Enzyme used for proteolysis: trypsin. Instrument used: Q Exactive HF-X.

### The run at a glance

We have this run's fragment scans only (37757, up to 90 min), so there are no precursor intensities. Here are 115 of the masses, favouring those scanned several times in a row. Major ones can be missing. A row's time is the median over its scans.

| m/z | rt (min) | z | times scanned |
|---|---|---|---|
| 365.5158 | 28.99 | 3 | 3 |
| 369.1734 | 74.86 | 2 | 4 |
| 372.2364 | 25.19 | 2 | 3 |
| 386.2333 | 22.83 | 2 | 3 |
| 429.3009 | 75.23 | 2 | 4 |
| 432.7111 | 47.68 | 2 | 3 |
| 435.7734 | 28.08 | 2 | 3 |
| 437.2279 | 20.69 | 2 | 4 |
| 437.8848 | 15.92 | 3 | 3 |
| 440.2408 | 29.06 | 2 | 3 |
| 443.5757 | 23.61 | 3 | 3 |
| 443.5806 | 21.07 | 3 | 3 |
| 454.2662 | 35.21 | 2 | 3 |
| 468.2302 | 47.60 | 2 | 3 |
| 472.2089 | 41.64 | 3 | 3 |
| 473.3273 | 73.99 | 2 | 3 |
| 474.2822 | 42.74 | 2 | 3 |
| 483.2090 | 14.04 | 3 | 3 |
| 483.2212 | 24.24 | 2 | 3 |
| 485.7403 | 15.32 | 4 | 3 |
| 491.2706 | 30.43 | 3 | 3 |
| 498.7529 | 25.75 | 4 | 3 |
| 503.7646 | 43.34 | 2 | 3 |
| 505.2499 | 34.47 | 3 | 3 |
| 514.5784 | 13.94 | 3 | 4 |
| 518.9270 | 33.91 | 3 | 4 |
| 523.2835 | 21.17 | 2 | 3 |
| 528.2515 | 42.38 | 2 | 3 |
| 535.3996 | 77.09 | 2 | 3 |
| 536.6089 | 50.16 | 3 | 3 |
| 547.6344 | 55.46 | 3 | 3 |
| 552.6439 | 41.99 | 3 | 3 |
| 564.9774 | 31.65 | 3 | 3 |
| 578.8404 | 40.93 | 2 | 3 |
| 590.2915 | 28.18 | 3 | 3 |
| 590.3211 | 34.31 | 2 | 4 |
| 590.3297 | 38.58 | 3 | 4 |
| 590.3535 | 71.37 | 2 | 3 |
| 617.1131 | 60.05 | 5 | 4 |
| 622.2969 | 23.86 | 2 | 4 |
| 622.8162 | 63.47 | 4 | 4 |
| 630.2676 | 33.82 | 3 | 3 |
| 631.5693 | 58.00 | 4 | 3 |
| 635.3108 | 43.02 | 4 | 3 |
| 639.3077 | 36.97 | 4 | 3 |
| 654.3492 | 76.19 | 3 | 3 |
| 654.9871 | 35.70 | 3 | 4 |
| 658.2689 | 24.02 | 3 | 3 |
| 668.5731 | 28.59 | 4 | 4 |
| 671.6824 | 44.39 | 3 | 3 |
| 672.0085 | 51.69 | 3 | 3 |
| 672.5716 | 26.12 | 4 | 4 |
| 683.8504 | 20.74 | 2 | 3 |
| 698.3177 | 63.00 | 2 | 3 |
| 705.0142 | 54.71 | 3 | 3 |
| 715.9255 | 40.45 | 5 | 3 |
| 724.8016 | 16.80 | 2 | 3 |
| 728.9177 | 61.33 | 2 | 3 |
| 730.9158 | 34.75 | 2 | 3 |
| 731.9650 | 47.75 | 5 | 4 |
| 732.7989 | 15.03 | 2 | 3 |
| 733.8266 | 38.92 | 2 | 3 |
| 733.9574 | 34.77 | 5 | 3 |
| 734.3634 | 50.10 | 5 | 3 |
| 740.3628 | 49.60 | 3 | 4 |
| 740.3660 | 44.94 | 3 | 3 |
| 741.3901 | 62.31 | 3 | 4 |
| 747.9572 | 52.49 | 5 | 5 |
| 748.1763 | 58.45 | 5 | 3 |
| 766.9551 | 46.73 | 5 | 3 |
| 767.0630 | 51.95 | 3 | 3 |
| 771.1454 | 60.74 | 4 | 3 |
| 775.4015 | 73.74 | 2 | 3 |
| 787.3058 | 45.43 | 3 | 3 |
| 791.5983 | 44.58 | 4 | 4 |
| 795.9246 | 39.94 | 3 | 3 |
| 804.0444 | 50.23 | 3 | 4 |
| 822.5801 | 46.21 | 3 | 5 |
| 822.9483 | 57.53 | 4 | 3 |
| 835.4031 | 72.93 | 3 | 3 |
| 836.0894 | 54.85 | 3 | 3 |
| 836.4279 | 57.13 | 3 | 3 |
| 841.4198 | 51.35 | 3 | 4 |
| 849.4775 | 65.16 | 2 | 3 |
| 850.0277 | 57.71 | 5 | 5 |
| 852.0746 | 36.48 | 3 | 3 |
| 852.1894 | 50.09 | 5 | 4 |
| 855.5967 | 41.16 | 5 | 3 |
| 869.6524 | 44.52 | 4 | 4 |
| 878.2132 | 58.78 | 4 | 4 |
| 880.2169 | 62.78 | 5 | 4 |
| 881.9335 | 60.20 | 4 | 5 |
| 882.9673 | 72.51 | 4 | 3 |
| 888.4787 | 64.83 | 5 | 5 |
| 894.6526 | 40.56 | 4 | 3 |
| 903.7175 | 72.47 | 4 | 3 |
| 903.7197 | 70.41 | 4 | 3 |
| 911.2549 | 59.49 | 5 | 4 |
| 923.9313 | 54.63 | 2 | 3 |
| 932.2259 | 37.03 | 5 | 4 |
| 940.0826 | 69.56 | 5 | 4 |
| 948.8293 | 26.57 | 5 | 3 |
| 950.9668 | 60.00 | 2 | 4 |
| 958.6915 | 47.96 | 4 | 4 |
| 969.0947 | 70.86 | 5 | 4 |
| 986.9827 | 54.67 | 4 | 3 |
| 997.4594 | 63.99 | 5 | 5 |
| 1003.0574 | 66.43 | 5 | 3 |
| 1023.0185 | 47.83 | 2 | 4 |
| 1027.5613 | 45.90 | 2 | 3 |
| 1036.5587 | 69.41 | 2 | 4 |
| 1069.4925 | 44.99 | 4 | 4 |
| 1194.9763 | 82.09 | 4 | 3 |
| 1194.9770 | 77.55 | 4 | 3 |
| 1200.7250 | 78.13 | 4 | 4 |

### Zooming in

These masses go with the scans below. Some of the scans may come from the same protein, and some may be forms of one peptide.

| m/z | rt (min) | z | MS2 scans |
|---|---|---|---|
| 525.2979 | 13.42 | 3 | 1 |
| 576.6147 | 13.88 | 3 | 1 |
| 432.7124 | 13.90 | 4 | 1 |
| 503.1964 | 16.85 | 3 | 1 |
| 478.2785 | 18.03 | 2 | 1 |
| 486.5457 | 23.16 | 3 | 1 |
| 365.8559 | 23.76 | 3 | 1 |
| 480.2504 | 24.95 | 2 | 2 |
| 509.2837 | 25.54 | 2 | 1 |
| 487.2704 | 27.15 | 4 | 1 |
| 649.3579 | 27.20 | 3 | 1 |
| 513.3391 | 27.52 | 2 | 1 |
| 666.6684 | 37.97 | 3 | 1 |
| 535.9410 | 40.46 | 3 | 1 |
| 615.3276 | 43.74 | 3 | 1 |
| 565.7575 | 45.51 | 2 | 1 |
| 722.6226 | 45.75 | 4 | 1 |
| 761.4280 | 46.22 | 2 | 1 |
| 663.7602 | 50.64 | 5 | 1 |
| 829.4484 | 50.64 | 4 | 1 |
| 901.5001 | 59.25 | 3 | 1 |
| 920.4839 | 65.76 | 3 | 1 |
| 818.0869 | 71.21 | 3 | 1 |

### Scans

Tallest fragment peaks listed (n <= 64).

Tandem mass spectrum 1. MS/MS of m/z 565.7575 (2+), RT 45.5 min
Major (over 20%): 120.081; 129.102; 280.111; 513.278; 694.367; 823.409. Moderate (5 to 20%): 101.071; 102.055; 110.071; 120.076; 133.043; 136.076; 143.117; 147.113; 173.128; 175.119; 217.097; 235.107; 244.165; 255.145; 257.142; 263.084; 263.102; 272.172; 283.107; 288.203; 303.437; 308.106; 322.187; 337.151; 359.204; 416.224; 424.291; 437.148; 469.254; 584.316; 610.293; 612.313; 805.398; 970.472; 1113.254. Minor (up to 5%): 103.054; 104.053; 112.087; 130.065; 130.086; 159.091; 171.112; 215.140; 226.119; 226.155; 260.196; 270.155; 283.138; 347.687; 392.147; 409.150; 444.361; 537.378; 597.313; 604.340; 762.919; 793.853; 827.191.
Peak annotations: 101.07 [Imm-Q], 102.06 [Imm-E], 112.09 [Imm-R-NH3], 120.08 [Imm-F], 133.04 [a1], 175.12 [y1], 226.12 [internal-PQ], 280.11 [a2], 308.11 [b2], 322.19 [y2], 347.69 [y5^2], 409.15 [a3], 437.15 [b3], 469.25 [y3], 597.31 [y4], 694.37 [y5], 805.40 [y6-H2O], 823.41 [y6], 970.47 [y7]
Proposed peptides:
  C(cam)FEPQFFR | 0.99

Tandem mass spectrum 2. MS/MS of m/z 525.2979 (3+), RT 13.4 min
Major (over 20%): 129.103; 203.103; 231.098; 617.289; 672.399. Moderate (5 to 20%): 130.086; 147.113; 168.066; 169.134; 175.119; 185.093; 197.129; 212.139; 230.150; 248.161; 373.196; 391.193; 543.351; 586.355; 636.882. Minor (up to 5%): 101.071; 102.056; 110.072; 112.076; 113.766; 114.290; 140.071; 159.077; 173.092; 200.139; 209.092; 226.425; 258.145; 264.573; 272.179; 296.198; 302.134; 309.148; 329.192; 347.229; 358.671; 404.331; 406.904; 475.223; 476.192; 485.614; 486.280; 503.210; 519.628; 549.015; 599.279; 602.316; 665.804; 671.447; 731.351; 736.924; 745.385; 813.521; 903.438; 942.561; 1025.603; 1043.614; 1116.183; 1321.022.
Peak annotations: 102.06 [Imm-E], 129.10 [y1-H2O], 130.09 [y1-NH3], 147.11 [y1], 203.10 [a2], 230.15 [y2-H2O], 231.10 [b2], 248.16 [y2], 272.18 [y5^2], 296.20 [internal-PVV], 302.13 [b3], 347.23 [y3], 519.63 [prec-NH3^3], 543.35 [y5], 586.36 [y11^2], 636.88 [y12^2], 671.45 [y6], 672.40 [y13^2], 736.92 [y14^2], 813.52 [y8], 903.44 [b9], 942.56 [y9], 1025.60 [y10-H2O], 1043.61 [y10]
Proposed peptides:
  TEATKTEAAKPVVTK | 0.99

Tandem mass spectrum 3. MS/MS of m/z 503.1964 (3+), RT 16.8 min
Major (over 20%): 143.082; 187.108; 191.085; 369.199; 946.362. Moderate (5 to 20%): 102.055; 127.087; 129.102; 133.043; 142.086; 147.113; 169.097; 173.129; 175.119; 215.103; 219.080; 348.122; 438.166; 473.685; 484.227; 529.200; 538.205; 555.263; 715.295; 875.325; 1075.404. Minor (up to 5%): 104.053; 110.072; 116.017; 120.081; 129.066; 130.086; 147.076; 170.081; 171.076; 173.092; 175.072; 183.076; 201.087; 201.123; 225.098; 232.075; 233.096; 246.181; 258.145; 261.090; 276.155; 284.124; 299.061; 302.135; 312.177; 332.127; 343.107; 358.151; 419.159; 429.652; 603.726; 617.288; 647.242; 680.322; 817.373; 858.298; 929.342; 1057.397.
Peak annotations: 102.06 [Imm-E], 104.05 [Imm-M], 110.07 [Imm-H], 133.04 [Imm-C(cam)], 173.09 [internal-EA-CO], 175.12 [y1], 183.08 [internal-EA-H2O], 187.11 [a2], 191.09 [internal-SM-CO], 201.09 [internal-EA], 215.10 [b2], 219.08 [internal-SM], 232.08 [internal-AC(cam)], 233.10 [internal-ME-CO], 261.09 [internal-ME], 284.12 [b3-H2O], 302.14 [b3], 312.18 [y2], 332.13 [internal-MEA], 348.12 [internal-SME], 358.15 [y6^2], 369.20 [y3], 419.16 [internal-SMEA], 429.65 [y7-NH3^2], 438.17 [y7^2], 473.69 [y8^2], 484.23 [y4], 529.20 [y9-H2O^2], 538.21 [y9^2], 555.26 [y5], 603.73 [y10^2], 647.24 [y11^2], 715.30 [y6], 858.30 [y7-NH3], 875.33 [y7], 929.34 [y8-NH3], 946.36 [y8], 1057.40 [y9-H2O], 1075.40 [y9]
Proposed peptides:
  DVSMEAC(cam)C(cam)ADGHR | 0.99

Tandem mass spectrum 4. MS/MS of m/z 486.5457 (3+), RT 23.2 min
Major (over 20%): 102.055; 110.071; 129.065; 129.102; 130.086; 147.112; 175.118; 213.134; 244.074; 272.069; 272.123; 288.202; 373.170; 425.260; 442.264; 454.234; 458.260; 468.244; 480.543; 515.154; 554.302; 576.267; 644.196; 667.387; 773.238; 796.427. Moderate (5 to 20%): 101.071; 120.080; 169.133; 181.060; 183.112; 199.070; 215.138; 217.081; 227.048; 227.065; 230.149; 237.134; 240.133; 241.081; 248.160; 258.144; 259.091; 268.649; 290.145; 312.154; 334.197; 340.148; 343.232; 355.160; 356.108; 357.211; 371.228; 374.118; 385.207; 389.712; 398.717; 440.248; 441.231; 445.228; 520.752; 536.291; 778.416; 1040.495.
Peak annotations: 101.07 [a1], 102.06 [Imm-E], 110.07 [Imm-H], 175.12 [y1], 213.13 [y3^2], 241.08 [internal-EE-H2O], 259.09 [internal-EE], 268.65 [y4-H2O^2], 272.07 [b2-NH3], 288.20 [y2], 334.20 [y5^2], 356.11 [internal-EDE-H2O], 374.12 [internal-EDE], 389.71 [y6-H2O^2], 398.72 [y6^2], 425.26 [y3], 454.23 [y7-H2O^2], 480.54 [prec-H2O^3], 515.15 [b4-H2O], 520.75 [y8^2], 536.29 [y4-H2O], 554.30 [y4], 576.27 [y9-H2O^2], 644.20 [b5-H2O], 667.39 [y5], 773.24 [b6-H2O], 778.42 [y6-H2O], 796.43 [y6], 1040.50 [y8]
Proposed peptides:
  QC(cam)EDEELEHLR | 0.90

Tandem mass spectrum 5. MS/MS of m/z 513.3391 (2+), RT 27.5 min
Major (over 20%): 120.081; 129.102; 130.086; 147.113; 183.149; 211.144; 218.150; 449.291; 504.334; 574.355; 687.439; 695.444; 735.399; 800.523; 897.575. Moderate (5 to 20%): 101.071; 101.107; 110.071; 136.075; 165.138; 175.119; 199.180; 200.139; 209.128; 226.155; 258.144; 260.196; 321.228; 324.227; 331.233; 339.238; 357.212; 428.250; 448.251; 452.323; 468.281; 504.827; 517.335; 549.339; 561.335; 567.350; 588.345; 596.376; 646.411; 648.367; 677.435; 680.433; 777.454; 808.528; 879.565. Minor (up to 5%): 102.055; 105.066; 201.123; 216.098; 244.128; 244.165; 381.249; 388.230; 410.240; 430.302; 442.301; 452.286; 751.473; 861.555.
Peak annotations: 101.11 [a1], 129.10 [y1-H2O], 130.09 [y1-NH3], 147.11 [y1], 183.15 [internal-PL-CO], 200.14 [y2-H2O], 201.12 [y2-NH3], 209.13 [b2-NH3], 211.14 [internal-PL], 218.15 [y2], 226.16 [b2], 244.13 [internal-GSV], 258.14 [internal-IGS], 321.23 [b3-H2O], 324.23 [internal-PLI], 331.23 [y3], 339.24 [b3], 357.21 [internal-IGSV], 381.25 [internal-PLIG], 430.30 [y4], 449.29 [y9^2], 452.32 [b4], 468.28 [internal-PLIGS], 504.33 [prec-H2O^2], 504.83 [prec-NH3^2], 517.34 [y5], 567.35 [internal-PLIGSV], 574.36 [y6], 596.38 [b6], 677.44 [b7-H2O], 687.44 [y7], 695.44 [b7], 800.52 [y8], 808.53 [b8], 861.56 [b9-H2O], 879.57 [b9], 897.58 [y9]
Proposed peptides:
  KPLIGSVLAK | 0.99

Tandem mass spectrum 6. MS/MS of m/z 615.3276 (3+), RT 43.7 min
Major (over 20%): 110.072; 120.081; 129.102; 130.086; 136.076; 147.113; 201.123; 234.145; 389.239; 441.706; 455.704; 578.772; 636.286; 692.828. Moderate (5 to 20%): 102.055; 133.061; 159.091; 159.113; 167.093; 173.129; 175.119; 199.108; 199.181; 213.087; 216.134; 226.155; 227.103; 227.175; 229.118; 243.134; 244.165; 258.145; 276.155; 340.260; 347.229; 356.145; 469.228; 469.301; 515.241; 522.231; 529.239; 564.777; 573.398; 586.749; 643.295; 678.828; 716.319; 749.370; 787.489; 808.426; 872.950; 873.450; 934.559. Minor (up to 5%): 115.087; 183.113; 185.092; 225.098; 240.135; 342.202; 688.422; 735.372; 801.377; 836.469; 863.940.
Peak annotations: 102.06 [Imm-E], 110.07 [Imm-H], 120.08 [Imm-F], 129.10 [y1-H2O], 130.09 [y1-NH3], 147.11 [y1], 199.18 [internal-LL-CO], 201.12 [a2], 216.13 [y2-H2O], 227.18 [internal-LL], 229.12 [b2], 234.15 [y2], 340.26 [internal-LLL], 342.20 [internal-DLL], 347.23 [y3], 455.70 [b7^2], 529.24 [b8^2], 573.40 [y5], 578.77 [b9^2], 636.29 [b10^2], 688.42 [y6], 692.83 [b11^2], 716.32 [b6], 749.37 [b12^2], 787.49 [y7], 808.43 [y13^2], 863.94 [y14-H2O^2], 872.95 [y14^2], 873.45 [y14^2 13C], 934.56 [y8]
Proposed peptides:
  VESDREH(cam)FVDLLLSK | 0.35
  none of these | 0.65

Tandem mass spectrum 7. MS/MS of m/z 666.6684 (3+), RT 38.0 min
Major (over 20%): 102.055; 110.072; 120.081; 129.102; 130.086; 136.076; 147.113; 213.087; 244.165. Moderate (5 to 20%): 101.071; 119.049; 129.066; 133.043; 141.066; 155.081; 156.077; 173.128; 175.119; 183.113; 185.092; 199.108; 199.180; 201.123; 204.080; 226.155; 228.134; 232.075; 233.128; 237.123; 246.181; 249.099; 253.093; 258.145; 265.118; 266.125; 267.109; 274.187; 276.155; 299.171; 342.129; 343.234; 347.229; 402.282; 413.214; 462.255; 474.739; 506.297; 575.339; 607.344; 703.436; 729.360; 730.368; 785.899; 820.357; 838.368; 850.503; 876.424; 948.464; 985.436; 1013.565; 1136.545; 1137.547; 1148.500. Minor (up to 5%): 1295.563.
Peak annotations: 102.06 [Imm-E], 110.07 [Imm-H], 120.08 [Imm-F], 129.10 [y1-H2O], 130.09 [y1-NH3], 136.08 [Imm-Y], 147.11 [y1], 173.13 [internal-TV-CO], 183.11 [internal-TV-H2O], 201.12 [internal-TV], 228.13 [b2], 246.18 [y2], 249.10 [internal-EH-H2O], 253.09 [internal-HD], 267.11 [internal-EH], 299.17 [b3], 347.23 [y3], 462.26 [y4], 575.34 [y5], 703.44 [y6], 785.90 [y13^2], 820.36 [b8-H2O], 838.37 [b8], 850.50 [y7], 985.44 [b9], 1013.57 [y8], 1148.50 [b10], 1295.56 [b11]
Proposed peptides:
  LNAEHDGTFYFKIDTVK | 0.99

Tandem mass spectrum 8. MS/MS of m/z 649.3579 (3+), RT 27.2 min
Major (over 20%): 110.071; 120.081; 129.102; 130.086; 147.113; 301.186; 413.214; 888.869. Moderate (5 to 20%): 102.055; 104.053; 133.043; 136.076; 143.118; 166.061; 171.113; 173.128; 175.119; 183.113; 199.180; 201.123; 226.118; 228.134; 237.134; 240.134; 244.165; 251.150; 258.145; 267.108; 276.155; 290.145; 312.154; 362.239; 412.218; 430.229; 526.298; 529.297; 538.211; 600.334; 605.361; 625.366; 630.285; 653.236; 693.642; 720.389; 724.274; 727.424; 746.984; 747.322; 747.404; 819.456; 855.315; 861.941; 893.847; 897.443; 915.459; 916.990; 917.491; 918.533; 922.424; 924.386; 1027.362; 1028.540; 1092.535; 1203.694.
Peak annotations: 102.06 [Imm-E], 110.07 [Imm-H], 129.10 [y1-H2O], 130.09 [y1-NH3], 136.08 [Imm-Y], 147.11 [y1], 173.13 [a2], 183.11 [b2-H2O], 201.12 [b2], 312.15 [b3-H2O], 362.24 [y3], 605.36 [y5], 630.29 [b5], 720.39 [y6], 727.42 [y13^2], 819.46 [y7], 897.44 [b8-H2O], 915.46 [b8], 916.99 [y16^2], 917.49 [y16^2 13C], 918.53 [y8], 1028.54 [b9], 1203.69 [y11]
Proposed peptides:
  ISEYHLTALVVDKDSKK | 0.99

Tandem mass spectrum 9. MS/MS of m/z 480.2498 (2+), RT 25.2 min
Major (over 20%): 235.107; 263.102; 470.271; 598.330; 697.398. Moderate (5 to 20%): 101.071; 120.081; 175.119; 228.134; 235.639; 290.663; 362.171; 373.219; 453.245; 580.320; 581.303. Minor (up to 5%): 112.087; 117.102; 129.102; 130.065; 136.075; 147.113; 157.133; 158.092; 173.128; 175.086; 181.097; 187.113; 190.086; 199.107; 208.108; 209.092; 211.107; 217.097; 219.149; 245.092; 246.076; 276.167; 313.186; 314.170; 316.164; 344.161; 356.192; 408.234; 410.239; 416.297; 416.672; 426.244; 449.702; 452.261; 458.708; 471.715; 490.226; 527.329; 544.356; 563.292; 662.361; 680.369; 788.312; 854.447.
Peak annotations: 101.07 [Imm-Q], 112.09 [Imm-R-NH3], 120.08 [Imm-F], 158.09 [y1-NH3], 175.12 [y1], 181.10 [internal-PT-H2O], 199.11 [internal-PT], 228.13 [internal-VQ], 235.11 [a2], 235.64 [y4^2], 245.09 [b2-H2O], 263.10 [b2], 276.17 [y2], 290.66 [y5-H2O^2], 344.16 [b3-H2O], 356.19 [y3-NH3], 362.17 [b3], 373.22 [y3], 452.26 [y4-H2O], 453.25 [y4-NH3], 470.27 [y4], 490.23 [b4], 580.32 [y5-H2O], 581.30 [y5-NH3], 598.33 [y5], 680.37 [y6-NH3], 697.40 [y6]
Proposed peptides:
  DFVQPPTR | 0.99

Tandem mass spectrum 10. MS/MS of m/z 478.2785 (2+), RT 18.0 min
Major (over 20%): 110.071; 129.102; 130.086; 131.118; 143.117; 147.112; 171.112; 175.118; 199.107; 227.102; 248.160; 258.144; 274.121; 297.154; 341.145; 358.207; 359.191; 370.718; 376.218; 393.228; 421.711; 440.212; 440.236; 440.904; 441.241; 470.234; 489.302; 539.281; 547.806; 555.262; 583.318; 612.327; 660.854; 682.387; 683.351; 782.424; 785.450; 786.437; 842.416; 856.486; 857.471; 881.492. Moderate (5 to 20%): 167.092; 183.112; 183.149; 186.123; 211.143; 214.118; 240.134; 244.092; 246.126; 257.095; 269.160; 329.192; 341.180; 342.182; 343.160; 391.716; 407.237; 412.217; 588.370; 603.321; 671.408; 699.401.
Peak annotations: 129.10 [y1-H2O], 130.09 [y1-NH3], 143.12 [a2], 147.11 [y1], 171.11 [b2], 248.16 [y2], 297.15 [internal-NT(-h2o)V], 358.21 [y3-H2O], 359.19 [y3-NH3], 376.22 [y3], 393.23 [y7^2], 489.30 [y4], 588.37 [y5], 671.41 [y6], 785.45 [y7], 856.49 [y8]
Proposed peptides:
  VANT(-h2o)VIQTK | 0.90

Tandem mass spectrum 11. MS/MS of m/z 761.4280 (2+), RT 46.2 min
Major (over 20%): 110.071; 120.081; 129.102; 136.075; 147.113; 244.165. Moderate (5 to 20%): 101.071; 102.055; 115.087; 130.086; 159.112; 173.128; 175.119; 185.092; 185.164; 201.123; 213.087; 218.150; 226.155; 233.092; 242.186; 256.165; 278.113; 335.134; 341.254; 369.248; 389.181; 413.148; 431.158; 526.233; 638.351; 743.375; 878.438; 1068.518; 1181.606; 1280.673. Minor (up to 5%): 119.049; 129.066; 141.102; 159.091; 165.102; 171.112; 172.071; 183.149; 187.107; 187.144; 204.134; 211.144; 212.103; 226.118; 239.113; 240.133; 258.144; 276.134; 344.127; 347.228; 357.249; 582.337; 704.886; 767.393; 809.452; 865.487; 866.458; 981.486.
Peak annotations: 102.06 [Imm-E], 120.08 [Imm-F], 129.10 [y1-H2O], 130.09 [y1-NH3], 147.11 [y1], 242.19 [b2], 341.25 [b3], 347.23 [y3], 638.35 [y6], 704.89 [y13^2], 767.39 [y7], 866.46 [y8], 981.49 [y9], 1068.52 [y10], 1181.61 [y11], 1280.67 [y12]
Proposed peptides:
  IKVLSDVESGFSLK | 0.99

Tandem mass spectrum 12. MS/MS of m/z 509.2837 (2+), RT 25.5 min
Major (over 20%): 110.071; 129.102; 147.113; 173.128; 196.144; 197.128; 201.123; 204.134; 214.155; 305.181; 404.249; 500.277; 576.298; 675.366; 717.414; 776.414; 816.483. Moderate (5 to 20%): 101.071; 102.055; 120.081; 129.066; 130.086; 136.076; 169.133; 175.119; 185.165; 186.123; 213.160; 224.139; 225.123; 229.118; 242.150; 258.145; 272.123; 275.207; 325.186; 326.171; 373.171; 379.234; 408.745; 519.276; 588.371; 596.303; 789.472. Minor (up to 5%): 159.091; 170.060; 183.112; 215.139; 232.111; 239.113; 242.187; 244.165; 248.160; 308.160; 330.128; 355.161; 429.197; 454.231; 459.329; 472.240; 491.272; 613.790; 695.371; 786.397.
Peak annotations: 101.07 [a1], 129.10 [y1-H2O], 130.09 [y1-NH3], 147.11 [y1], 186.12 [y2-H2O], 197.13 [internal-IT-H2O], 204.13 [y2], 214.16 [a2], 215.14 [internal-IT], 224.14 [b2-H2O], 225.12 [b2-NH3], 242.15 [b2], 258.15 [internal-TVG], 272.12 [internal-VGD], 305.18 [y3], 325.19 [b3-H2O], 326.17 [b3-NH3], 373.17 [internal-TVGD], 404.25 [y4], 500.28 [prec-H2O^2], 519.28 [y5], 576.30 [y6], 596.30 [b6-H2O], 675.37 [y7], 695.37 [b7-H2O], 776.41 [y8]
Proposed peptides:
  QITVGDVTGK | 0.99
Probable co-eluting peptide: SLVEEALKK/2 at m/z 508.80, with 201.12 [b2], 275.21 [y2], 459.33 [y4], 588.37 [y5], 717.41 [y6], 816.48 [y7]

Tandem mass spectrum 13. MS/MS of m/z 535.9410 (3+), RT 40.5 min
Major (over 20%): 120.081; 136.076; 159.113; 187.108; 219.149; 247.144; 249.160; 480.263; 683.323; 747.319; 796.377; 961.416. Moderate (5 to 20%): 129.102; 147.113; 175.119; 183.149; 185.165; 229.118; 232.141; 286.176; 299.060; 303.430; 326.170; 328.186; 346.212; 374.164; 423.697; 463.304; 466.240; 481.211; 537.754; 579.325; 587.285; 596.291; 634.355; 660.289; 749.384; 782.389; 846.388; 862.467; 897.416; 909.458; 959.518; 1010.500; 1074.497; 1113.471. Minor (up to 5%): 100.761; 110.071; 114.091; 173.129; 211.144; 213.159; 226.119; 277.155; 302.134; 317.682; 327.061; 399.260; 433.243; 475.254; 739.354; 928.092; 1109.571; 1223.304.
Peak annotations: 110.07 [Imm-H], 120.08 [Imm-F], 159.11 [a2], 175.12 [y1], 187.11 [b2], 232.14 [y2], 286.18 [b3], 302.13 [y5^2], 328.19 [internal-VID], 346.21 [internal-VVF], 374.16 [y7^2], 423.70 [y8^2], 433.24 [b4], 475.25 [internal-FVID], 481.21 [y9^2], 537.75 [y10^2], 587.29 [y11^2], 596.29 [y6-CH4SO], 660.29 [y6], 683.32 [y7-CH4SO], 747.32 [y7], 782.39 [y8-CH4SO], 846.39 [y8], 897.42 [y9-CH4SO], 961.42 [y9], 1010.50 [y10-CH4SO], 1074.50 [y10], 1109.57 [y11-CH4SO]
Proposed peptides:
  SVVFVIDVSGSM(ox)HGR | 0.99

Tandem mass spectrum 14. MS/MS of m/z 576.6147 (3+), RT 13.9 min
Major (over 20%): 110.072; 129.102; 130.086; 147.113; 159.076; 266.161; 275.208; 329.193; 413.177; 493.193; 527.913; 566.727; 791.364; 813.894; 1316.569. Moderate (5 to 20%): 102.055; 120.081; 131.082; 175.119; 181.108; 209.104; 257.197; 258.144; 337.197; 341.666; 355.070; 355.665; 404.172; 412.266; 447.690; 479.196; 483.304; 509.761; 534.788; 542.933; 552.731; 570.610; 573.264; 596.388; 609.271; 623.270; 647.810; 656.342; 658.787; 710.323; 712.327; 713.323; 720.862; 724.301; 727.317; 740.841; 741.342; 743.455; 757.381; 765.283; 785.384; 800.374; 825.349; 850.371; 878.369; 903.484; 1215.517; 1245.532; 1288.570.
Peak annotations: 102.06 [Imm-E], 110.07 [Imm-H], 120.08 [Imm-F], 129.10 [y1-H2O], 130.09 [y1-NH3], 131.08 [a2], 147.11 [y1], 159.08 [b2], 181.11 [internal-AH-CO], 209.10 [internal-AH], 257.20 [y2-H2O], 266.16 [internal-HK], 275.21 [y2], 337.20 [internal-AHK], 355.67 [b6^2], 404.17 [b7-H2O^2], 412.27 [y3], 413.18 [b7^2], 483.30 [y4], 493.19 [b8^2], 509.76 [y8^2], 542.93 [y13^3], 566.73 [b9^2], 570.61 [prec-H2O^3], 573.26 [b5], 596.39 [y5], 623.27 [b10^2], 656.34 [y10^2], 658.79 [b11^2], 710.32 [b6], 720.86 [y11^2], 727.32 [b12^2], 743.46 [y6], 785.38 [y12^2], 791.36 [b13^2], 813.89 [y13^2], 825.35 [b7], 903.48 [y7], 1245.53 [b10], 1288.57 [a11], 1316.57 [b11]
Proposed peptides:
  TGEERHDC(cam)FLAHKK | 0.99

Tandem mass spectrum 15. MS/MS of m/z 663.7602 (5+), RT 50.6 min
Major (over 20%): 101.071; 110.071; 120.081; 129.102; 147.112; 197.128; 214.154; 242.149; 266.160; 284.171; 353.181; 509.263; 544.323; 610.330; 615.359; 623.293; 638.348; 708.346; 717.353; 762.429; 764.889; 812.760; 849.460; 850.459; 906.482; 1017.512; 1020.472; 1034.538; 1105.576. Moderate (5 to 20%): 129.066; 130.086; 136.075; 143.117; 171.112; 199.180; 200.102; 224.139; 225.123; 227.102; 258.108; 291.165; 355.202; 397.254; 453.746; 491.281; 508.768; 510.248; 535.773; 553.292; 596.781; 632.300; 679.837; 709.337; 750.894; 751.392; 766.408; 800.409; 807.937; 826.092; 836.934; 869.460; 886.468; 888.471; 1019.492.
Peak annotations: 101.07 [Imm-Q], 110.07 [Imm-H], 120.08 [Imm-F], 129.10 [y1-H2O], 130.09 [y1-NH3], 147.11 [y1], 291.17 [y3], 355.20 [b7^2], 491.28 [y5], 610.33 [b6], 638.35 [y6], 766.41 [y7], 812.76 [b21^3], 836.93 [y14^2], 850.46 [b22^3], 869.46 [y22^3], 886.47 [y15^2]
Proposed peptides:
  SGLKSHVLQLTNHQVHRLEEELQFSLGSK | 0.90
Probable co-eluting peptide: QLQESLSHNPELGLAQGSFAFIHK/4 at m/z 663.60, with 242.15 [b2], 284.17 [y2], 397.25 [y3], 544.32 [y4], 615.36 [y5], 762.43 [y6], 849.46 [y7], 906.48 [y8], 1034.54 [y9], 1105.58 [y10]

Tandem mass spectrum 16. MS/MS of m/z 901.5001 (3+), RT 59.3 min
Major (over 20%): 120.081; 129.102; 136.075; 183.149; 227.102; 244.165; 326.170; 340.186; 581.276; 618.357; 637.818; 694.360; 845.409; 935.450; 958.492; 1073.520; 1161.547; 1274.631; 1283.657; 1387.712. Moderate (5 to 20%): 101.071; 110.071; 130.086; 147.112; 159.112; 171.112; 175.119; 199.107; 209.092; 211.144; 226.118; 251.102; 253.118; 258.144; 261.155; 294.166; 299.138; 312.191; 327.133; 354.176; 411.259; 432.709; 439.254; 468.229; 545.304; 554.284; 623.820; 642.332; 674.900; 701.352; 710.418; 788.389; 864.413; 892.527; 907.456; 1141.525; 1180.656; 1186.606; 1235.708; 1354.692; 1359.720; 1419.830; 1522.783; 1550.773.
Peak annotations: 101.07 [Imm-Q], 175.12 [y1], 326.17 [internal-PLD], 439.25 [internal-PILD], 545.30 [y4], 618.36 [b11^2], 642.33 [y12^2], 674.90 [b12^2], 710.42 [b13^2], 788.39 [y7], 845.41 [y8], 958.49 [y9], 1073.52 [y10], 1186.61 [y11], 1235.71 [b11], 1283.66 [y12], 1354.69 [y13], 1419.83 [b13]
Proposed peptides:
  TNKPSRLPILDIAPLDIGGADQEIR | 0.90

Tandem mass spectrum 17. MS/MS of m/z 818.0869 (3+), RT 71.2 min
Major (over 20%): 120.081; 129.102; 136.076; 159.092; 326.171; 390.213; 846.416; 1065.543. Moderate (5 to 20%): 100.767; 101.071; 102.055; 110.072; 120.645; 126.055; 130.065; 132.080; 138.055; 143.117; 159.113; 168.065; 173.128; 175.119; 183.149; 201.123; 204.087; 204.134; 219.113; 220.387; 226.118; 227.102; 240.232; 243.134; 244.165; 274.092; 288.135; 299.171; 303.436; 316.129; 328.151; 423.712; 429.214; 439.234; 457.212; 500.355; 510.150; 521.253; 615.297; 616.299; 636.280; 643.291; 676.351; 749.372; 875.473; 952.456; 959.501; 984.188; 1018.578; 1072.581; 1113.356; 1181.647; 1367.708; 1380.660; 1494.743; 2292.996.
Peak annotations: 102.06 [Imm-E], 120.08 [Imm-F], 129.10 [y1-H2O], 136.08 [Imm-Y], 159.09 [Imm-W], 204.13 [y2], 227.10 [internal-PE], 243.13 [internal-EL], 288.14 [internal-TW], 316.13 [internal-WE], 326.17 [internal-PLD], 328.15 [internal-PET], 390.21 [y3], 423.71 [y7^2], 429.21 [internal-IWE], 439.23 [b3], 457.21 [internal-PLDM], 521.25 [y4], 636.28 [y5], 643.29 [internal-PLDMW], 846.42 [y7], 952.46 [b7], 959.50 [y8], 1065.54 [b8], 1072.58 [y9], 1380.66 [b10]
Proposed peptides:
  KYFPETWIWELIPLDMWGK | 0.99

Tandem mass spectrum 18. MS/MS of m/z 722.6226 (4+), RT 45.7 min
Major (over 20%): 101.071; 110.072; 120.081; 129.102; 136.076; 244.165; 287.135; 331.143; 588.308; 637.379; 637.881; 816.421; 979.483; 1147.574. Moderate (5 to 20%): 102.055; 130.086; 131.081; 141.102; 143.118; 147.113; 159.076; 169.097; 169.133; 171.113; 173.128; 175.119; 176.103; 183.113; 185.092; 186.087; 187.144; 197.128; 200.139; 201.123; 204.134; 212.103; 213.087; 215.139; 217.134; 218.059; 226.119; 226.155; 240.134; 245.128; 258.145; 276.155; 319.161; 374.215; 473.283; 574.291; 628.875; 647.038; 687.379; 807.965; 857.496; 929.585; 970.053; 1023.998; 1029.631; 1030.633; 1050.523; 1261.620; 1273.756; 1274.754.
Peak annotations: 101.07 [Imm-Q], 102.06 [Imm-E], 110.07 [Imm-H], 131.08 [a2], 136.08 [Imm-Y], 159.08 [b2], 175.12 [y1], 287.14 [b3], 374.22 [y3], 473.28 [y4], 574.29 [y10^2], 588.31 [y5], 687.38 [y6], 816.42 [y7], 979.48 [y8], 1024.00 [y17^2], 1050.52 [y9], 1147.57 [y10], 1261.62 [y11]
Proposed peptides:
  TGQVTLLQHLDYEKNPAYEVDVQAR | 0.99

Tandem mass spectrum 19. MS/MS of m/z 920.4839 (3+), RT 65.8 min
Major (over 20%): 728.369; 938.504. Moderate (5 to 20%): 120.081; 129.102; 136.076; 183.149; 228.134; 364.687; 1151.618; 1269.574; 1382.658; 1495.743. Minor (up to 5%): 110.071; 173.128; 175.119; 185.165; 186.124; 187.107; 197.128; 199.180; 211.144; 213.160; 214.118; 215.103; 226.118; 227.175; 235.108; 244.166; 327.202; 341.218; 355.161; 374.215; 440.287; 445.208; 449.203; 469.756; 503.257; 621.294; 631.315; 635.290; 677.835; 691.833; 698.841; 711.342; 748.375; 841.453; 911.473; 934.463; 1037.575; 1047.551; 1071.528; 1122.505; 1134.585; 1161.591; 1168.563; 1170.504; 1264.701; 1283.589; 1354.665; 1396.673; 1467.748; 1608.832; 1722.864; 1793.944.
Peak annotations: 120.08 [Imm-F], 175.12 [y1], 183.15 [internal-PI-CO], 186.12 [internal-NV-CO], 187.11 [a2], 197.13 [internal-VP], 199.18 [internal-IL-CO], 211.14 [internal-PI], 214.12 [internal-NV], 215.10 [b2], 226.12 [internal-PQ], 227.18 [internal-IL], 228.13 [internal-LN], 235.11 [internal-FS], 327.20 [internal-LNV], 341.22 [internal-LLN], 355.16 [internal-PQE], 364.69 [y6^2], 374.22 [y3], 440.29 [internal-LLNV], 449.20 [b4], 469.76 [y8^2], 503.26 [y4], 631.32 [y5], 635.29 [b11^2], 691.83 [b12^2], 711.34 [y6-NH3], 728.37 [y6], 748.38 [b13^2], 841.45 [y7], 911.47 [b16^2], 938.50 [y8], 1037.58 [y9], 1047.55 [y18-NH3^2], 1122.51 [b10], 1134.59 [y10-NH3], 1151.62 [y10], 1264.70 [y11], 1269.57 [b11], 1354.67 [a12], 1382.66 [b12], 1467.75 [a13], 1495.74 [b13], 1608.83 [b14], 1722.86 [b15]
Proposed peptides:
  VDFSLSSDRDFILLNVPIPQEQAR | 0.99

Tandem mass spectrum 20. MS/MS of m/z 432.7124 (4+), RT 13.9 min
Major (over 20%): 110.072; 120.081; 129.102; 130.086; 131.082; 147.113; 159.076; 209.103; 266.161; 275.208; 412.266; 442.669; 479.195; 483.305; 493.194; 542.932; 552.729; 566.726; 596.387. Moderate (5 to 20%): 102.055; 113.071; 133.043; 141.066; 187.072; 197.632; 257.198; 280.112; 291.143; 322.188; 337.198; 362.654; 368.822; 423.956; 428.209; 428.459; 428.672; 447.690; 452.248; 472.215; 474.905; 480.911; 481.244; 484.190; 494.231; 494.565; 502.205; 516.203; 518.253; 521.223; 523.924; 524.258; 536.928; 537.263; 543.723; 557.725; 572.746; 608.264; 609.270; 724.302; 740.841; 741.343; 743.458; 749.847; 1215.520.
Same neutral mass as scan 14, at another charge and at about the same time. Shared peaks include scan 14's b9^2, y1, y2, y3, y4, y5, y6 and y13^3.
Peak annotations: 102.06 [Imm-E], 110.07 [Imm-H], 120.08 [Imm-F], 129.10 [y1-H2O], 130.09 [y1-NH3], 131.08 [a2], 133.04 [Imm-C(cam)], 141.07 [b2-H2O], 147.11 [y1], 159.08 [b2], 187.07 [internal-GE], 209.10 [internal-AH], 257.20 [y2-H2O], 266.16 [internal-HK], 275.21 [y2], 322.19 [internal-LAH], 337.20 [internal-AHK], 412.27 [y3], 428.21 [prec-H2O^4], 428.46 [prec-NH3^4], 452.25 [y7^2], 472.22 [internal-GEER], 480.91 [y11^3], 481.24 [y11^3 13C], 483.31 [y4], 484.19 [b8-H2O^2], 493.19 [b8^2], 523.92 [y12^3], 524.26 [y12^3 13C], 542.93 [y13^3], 557.73 [b9-H2O^2], 566.73 [b9^2], 596.39 [y5], 743.46 [y6]
Proposed peptides:
  TGEERHDC(cam)FLAHKK | 0.99

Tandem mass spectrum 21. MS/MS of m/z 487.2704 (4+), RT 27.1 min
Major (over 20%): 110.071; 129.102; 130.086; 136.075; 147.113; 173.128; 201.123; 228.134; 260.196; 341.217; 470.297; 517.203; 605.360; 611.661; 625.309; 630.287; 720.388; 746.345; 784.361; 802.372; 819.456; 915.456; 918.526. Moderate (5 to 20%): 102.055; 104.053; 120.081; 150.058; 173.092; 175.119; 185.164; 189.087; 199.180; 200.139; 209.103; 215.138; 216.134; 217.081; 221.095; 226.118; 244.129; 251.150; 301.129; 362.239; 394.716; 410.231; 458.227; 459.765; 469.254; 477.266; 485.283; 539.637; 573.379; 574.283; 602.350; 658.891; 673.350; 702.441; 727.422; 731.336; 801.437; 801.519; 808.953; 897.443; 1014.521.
The same neutral mass as scan 8, at another charge and at about the same time. Shared peaks include scan 8's b8, y1, y3, y5, y6, y7, y8 and y13^2.
Peak annotations: 102.06 [Imm-E], 110.07 [Imm-H], 129.10 [y1-H2O], 130.09 [y1-NH3], 136.08 [Imm-Y], 147.11 [y1], 173.09 [internal-TA], 173.13 [a2], 189.09 [internal-SE-CO], 201.12 [b2], 215.14 [internal-LT], 216.13 [internal-SK], 217.08 [internal-SE], 244.13 [internal-DK], 251.15 [internal-HL], 301.13 [internal-YH], 362.24 [y3], 410.23 [y7^2], 458.23 [b8^2], 459.77 [y8^2], 477.27 [y4], 485.28 [y13^3], 517.20 [internal-SEYH], 539.64 [y14^3], 602.35 [y11^2], 605.36 [y5], 611.66 [y16^3], 630.29 [b5], 658.89 [y12^2], 720.39 [y6], 727.42 [y13^2], 808.95 [y14^2], 819.46 [y7], 897.44 [b8-H2O], 915.46 [b8], 918.53 [y8]
Proposed peptides:
  ISEYHLTALVVDKDSKK | 0.99

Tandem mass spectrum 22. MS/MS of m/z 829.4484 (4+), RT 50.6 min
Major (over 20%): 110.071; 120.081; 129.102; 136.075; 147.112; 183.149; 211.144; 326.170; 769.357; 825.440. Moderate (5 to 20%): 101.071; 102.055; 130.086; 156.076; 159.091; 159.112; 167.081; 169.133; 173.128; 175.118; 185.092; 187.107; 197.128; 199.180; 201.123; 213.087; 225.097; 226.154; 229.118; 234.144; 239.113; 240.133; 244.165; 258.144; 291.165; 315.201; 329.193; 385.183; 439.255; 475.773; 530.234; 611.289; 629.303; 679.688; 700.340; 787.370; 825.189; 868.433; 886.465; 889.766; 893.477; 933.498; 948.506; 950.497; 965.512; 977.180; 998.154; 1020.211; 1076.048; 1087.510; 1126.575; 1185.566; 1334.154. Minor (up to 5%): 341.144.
Same neutral mass as scan 15, in a different charge state and at about the same time. Shared peaks include that scan's y1, y3 and y15^2.
Peak annotations: 101.07 [Imm-Q], 102.06 [Imm-E], 110.07 [Imm-H], 120.08 [Imm-F], 129.10 [y1-H2O], 130.09 [y1-NH3], 147.11 [y1], 234.14 [y2], 240.13 [b3-H2O], 258.14 [b3], 291.17 [y3], 475.77 [b9^2], 679.69 [y17^3], 825.19 [prec-NH3^4], 825.44 [prec-NH3^4 13C], 886.47 [y15^2], 950.50 [y16^2], 977.18 [y25^3], 1076.05 [y18^2], 1126.58 [y19^2]
Proposed peptides:
  SGLKSHVLQLTNHQVHRLEEELQFSLGSK | 0.90

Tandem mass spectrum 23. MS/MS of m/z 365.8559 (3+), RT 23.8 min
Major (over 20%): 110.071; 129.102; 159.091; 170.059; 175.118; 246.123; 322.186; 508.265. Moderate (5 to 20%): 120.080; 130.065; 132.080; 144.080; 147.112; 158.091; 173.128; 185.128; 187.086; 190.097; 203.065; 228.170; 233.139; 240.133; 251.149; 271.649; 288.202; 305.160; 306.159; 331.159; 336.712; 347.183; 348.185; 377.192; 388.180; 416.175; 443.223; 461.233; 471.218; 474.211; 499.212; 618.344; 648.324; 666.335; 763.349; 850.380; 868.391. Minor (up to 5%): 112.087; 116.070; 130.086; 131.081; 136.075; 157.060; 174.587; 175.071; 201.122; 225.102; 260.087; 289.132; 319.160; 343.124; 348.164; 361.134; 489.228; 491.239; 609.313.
Peak annotations: 112.09 [Imm-R-NH3], 120.08 [Imm-F], 158.09 [y1-NH3], 159.09 [Imm-W], 175.07 [internal-SD-CO], 175.12 [y1], 203.07 [internal-SD], 228.17 [b2], 246.12 [y3-NH3^2], 260.09 [internal-SDG], 305.16 [y4^2], 322.19 [y2], 331.16 [internal-KSD], 361.13 [internal-SDGT], 388.18 [internal-KSDG], 491.24 [y3-NH3], 508.27 [y3], 609.31 [y4], 648.32 [y5-H2O], 666.34 [y5], 763.35 [y6-H2O], 850.38 [y7-H2O], 868.39 [y7]
Proposed peptides:
  VKSDGTWFR | 0.99

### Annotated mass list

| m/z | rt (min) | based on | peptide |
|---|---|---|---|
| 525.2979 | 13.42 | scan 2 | TEATKTEAAKPVVTK |
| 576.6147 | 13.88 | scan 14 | TGEERHDC(cam)FLAHKK |
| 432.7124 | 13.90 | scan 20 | TGEERHDC(cam)FLAHKK |
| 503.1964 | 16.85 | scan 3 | DVSMEAC(cam)C(cam)ADGHR |
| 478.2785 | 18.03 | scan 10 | VANT(-h2o)VIQTK |
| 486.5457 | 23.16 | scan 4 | QC(cam)EDEELEHLR |
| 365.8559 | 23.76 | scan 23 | VKSDGTWFR |
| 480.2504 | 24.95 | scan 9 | DFVQPPTR |
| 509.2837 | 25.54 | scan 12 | QITVGDVTGK |
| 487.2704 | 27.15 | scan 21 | ISEYHLTALVVDKDSKK |
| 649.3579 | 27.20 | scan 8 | ISEYHLTALVVDKDSKK |
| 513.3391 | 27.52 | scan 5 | KPLIGSVLAK |
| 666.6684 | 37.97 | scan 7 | LNAEHDGTFYFKIDTVK |
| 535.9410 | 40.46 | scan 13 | SVVFVIDVSGSM(ox)HGR |
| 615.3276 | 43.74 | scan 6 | VESDREH(cam)FVDLLLSK (only a guess) |
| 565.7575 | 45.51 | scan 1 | C(cam)FEPQFFR |
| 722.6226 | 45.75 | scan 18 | TGQVTLLQHLDYEKNPAYEVDVQAR |
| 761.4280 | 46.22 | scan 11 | IKVLSDVESGFSLK |
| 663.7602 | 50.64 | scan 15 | SGLKSHVLQLTNHQVHRLEEELQFSLGSK |
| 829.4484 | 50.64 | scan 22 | SGLKSHVLQLTNHQVHRLEEELQFSLGSK |
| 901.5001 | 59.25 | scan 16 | TNKPSRLPILDIAPLDIGGADQEIR |
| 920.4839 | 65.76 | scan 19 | VDFSLSSDRDFILLNVPIPQEQAR |
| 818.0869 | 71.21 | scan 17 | KYFPETWIWELIPLDMWGK |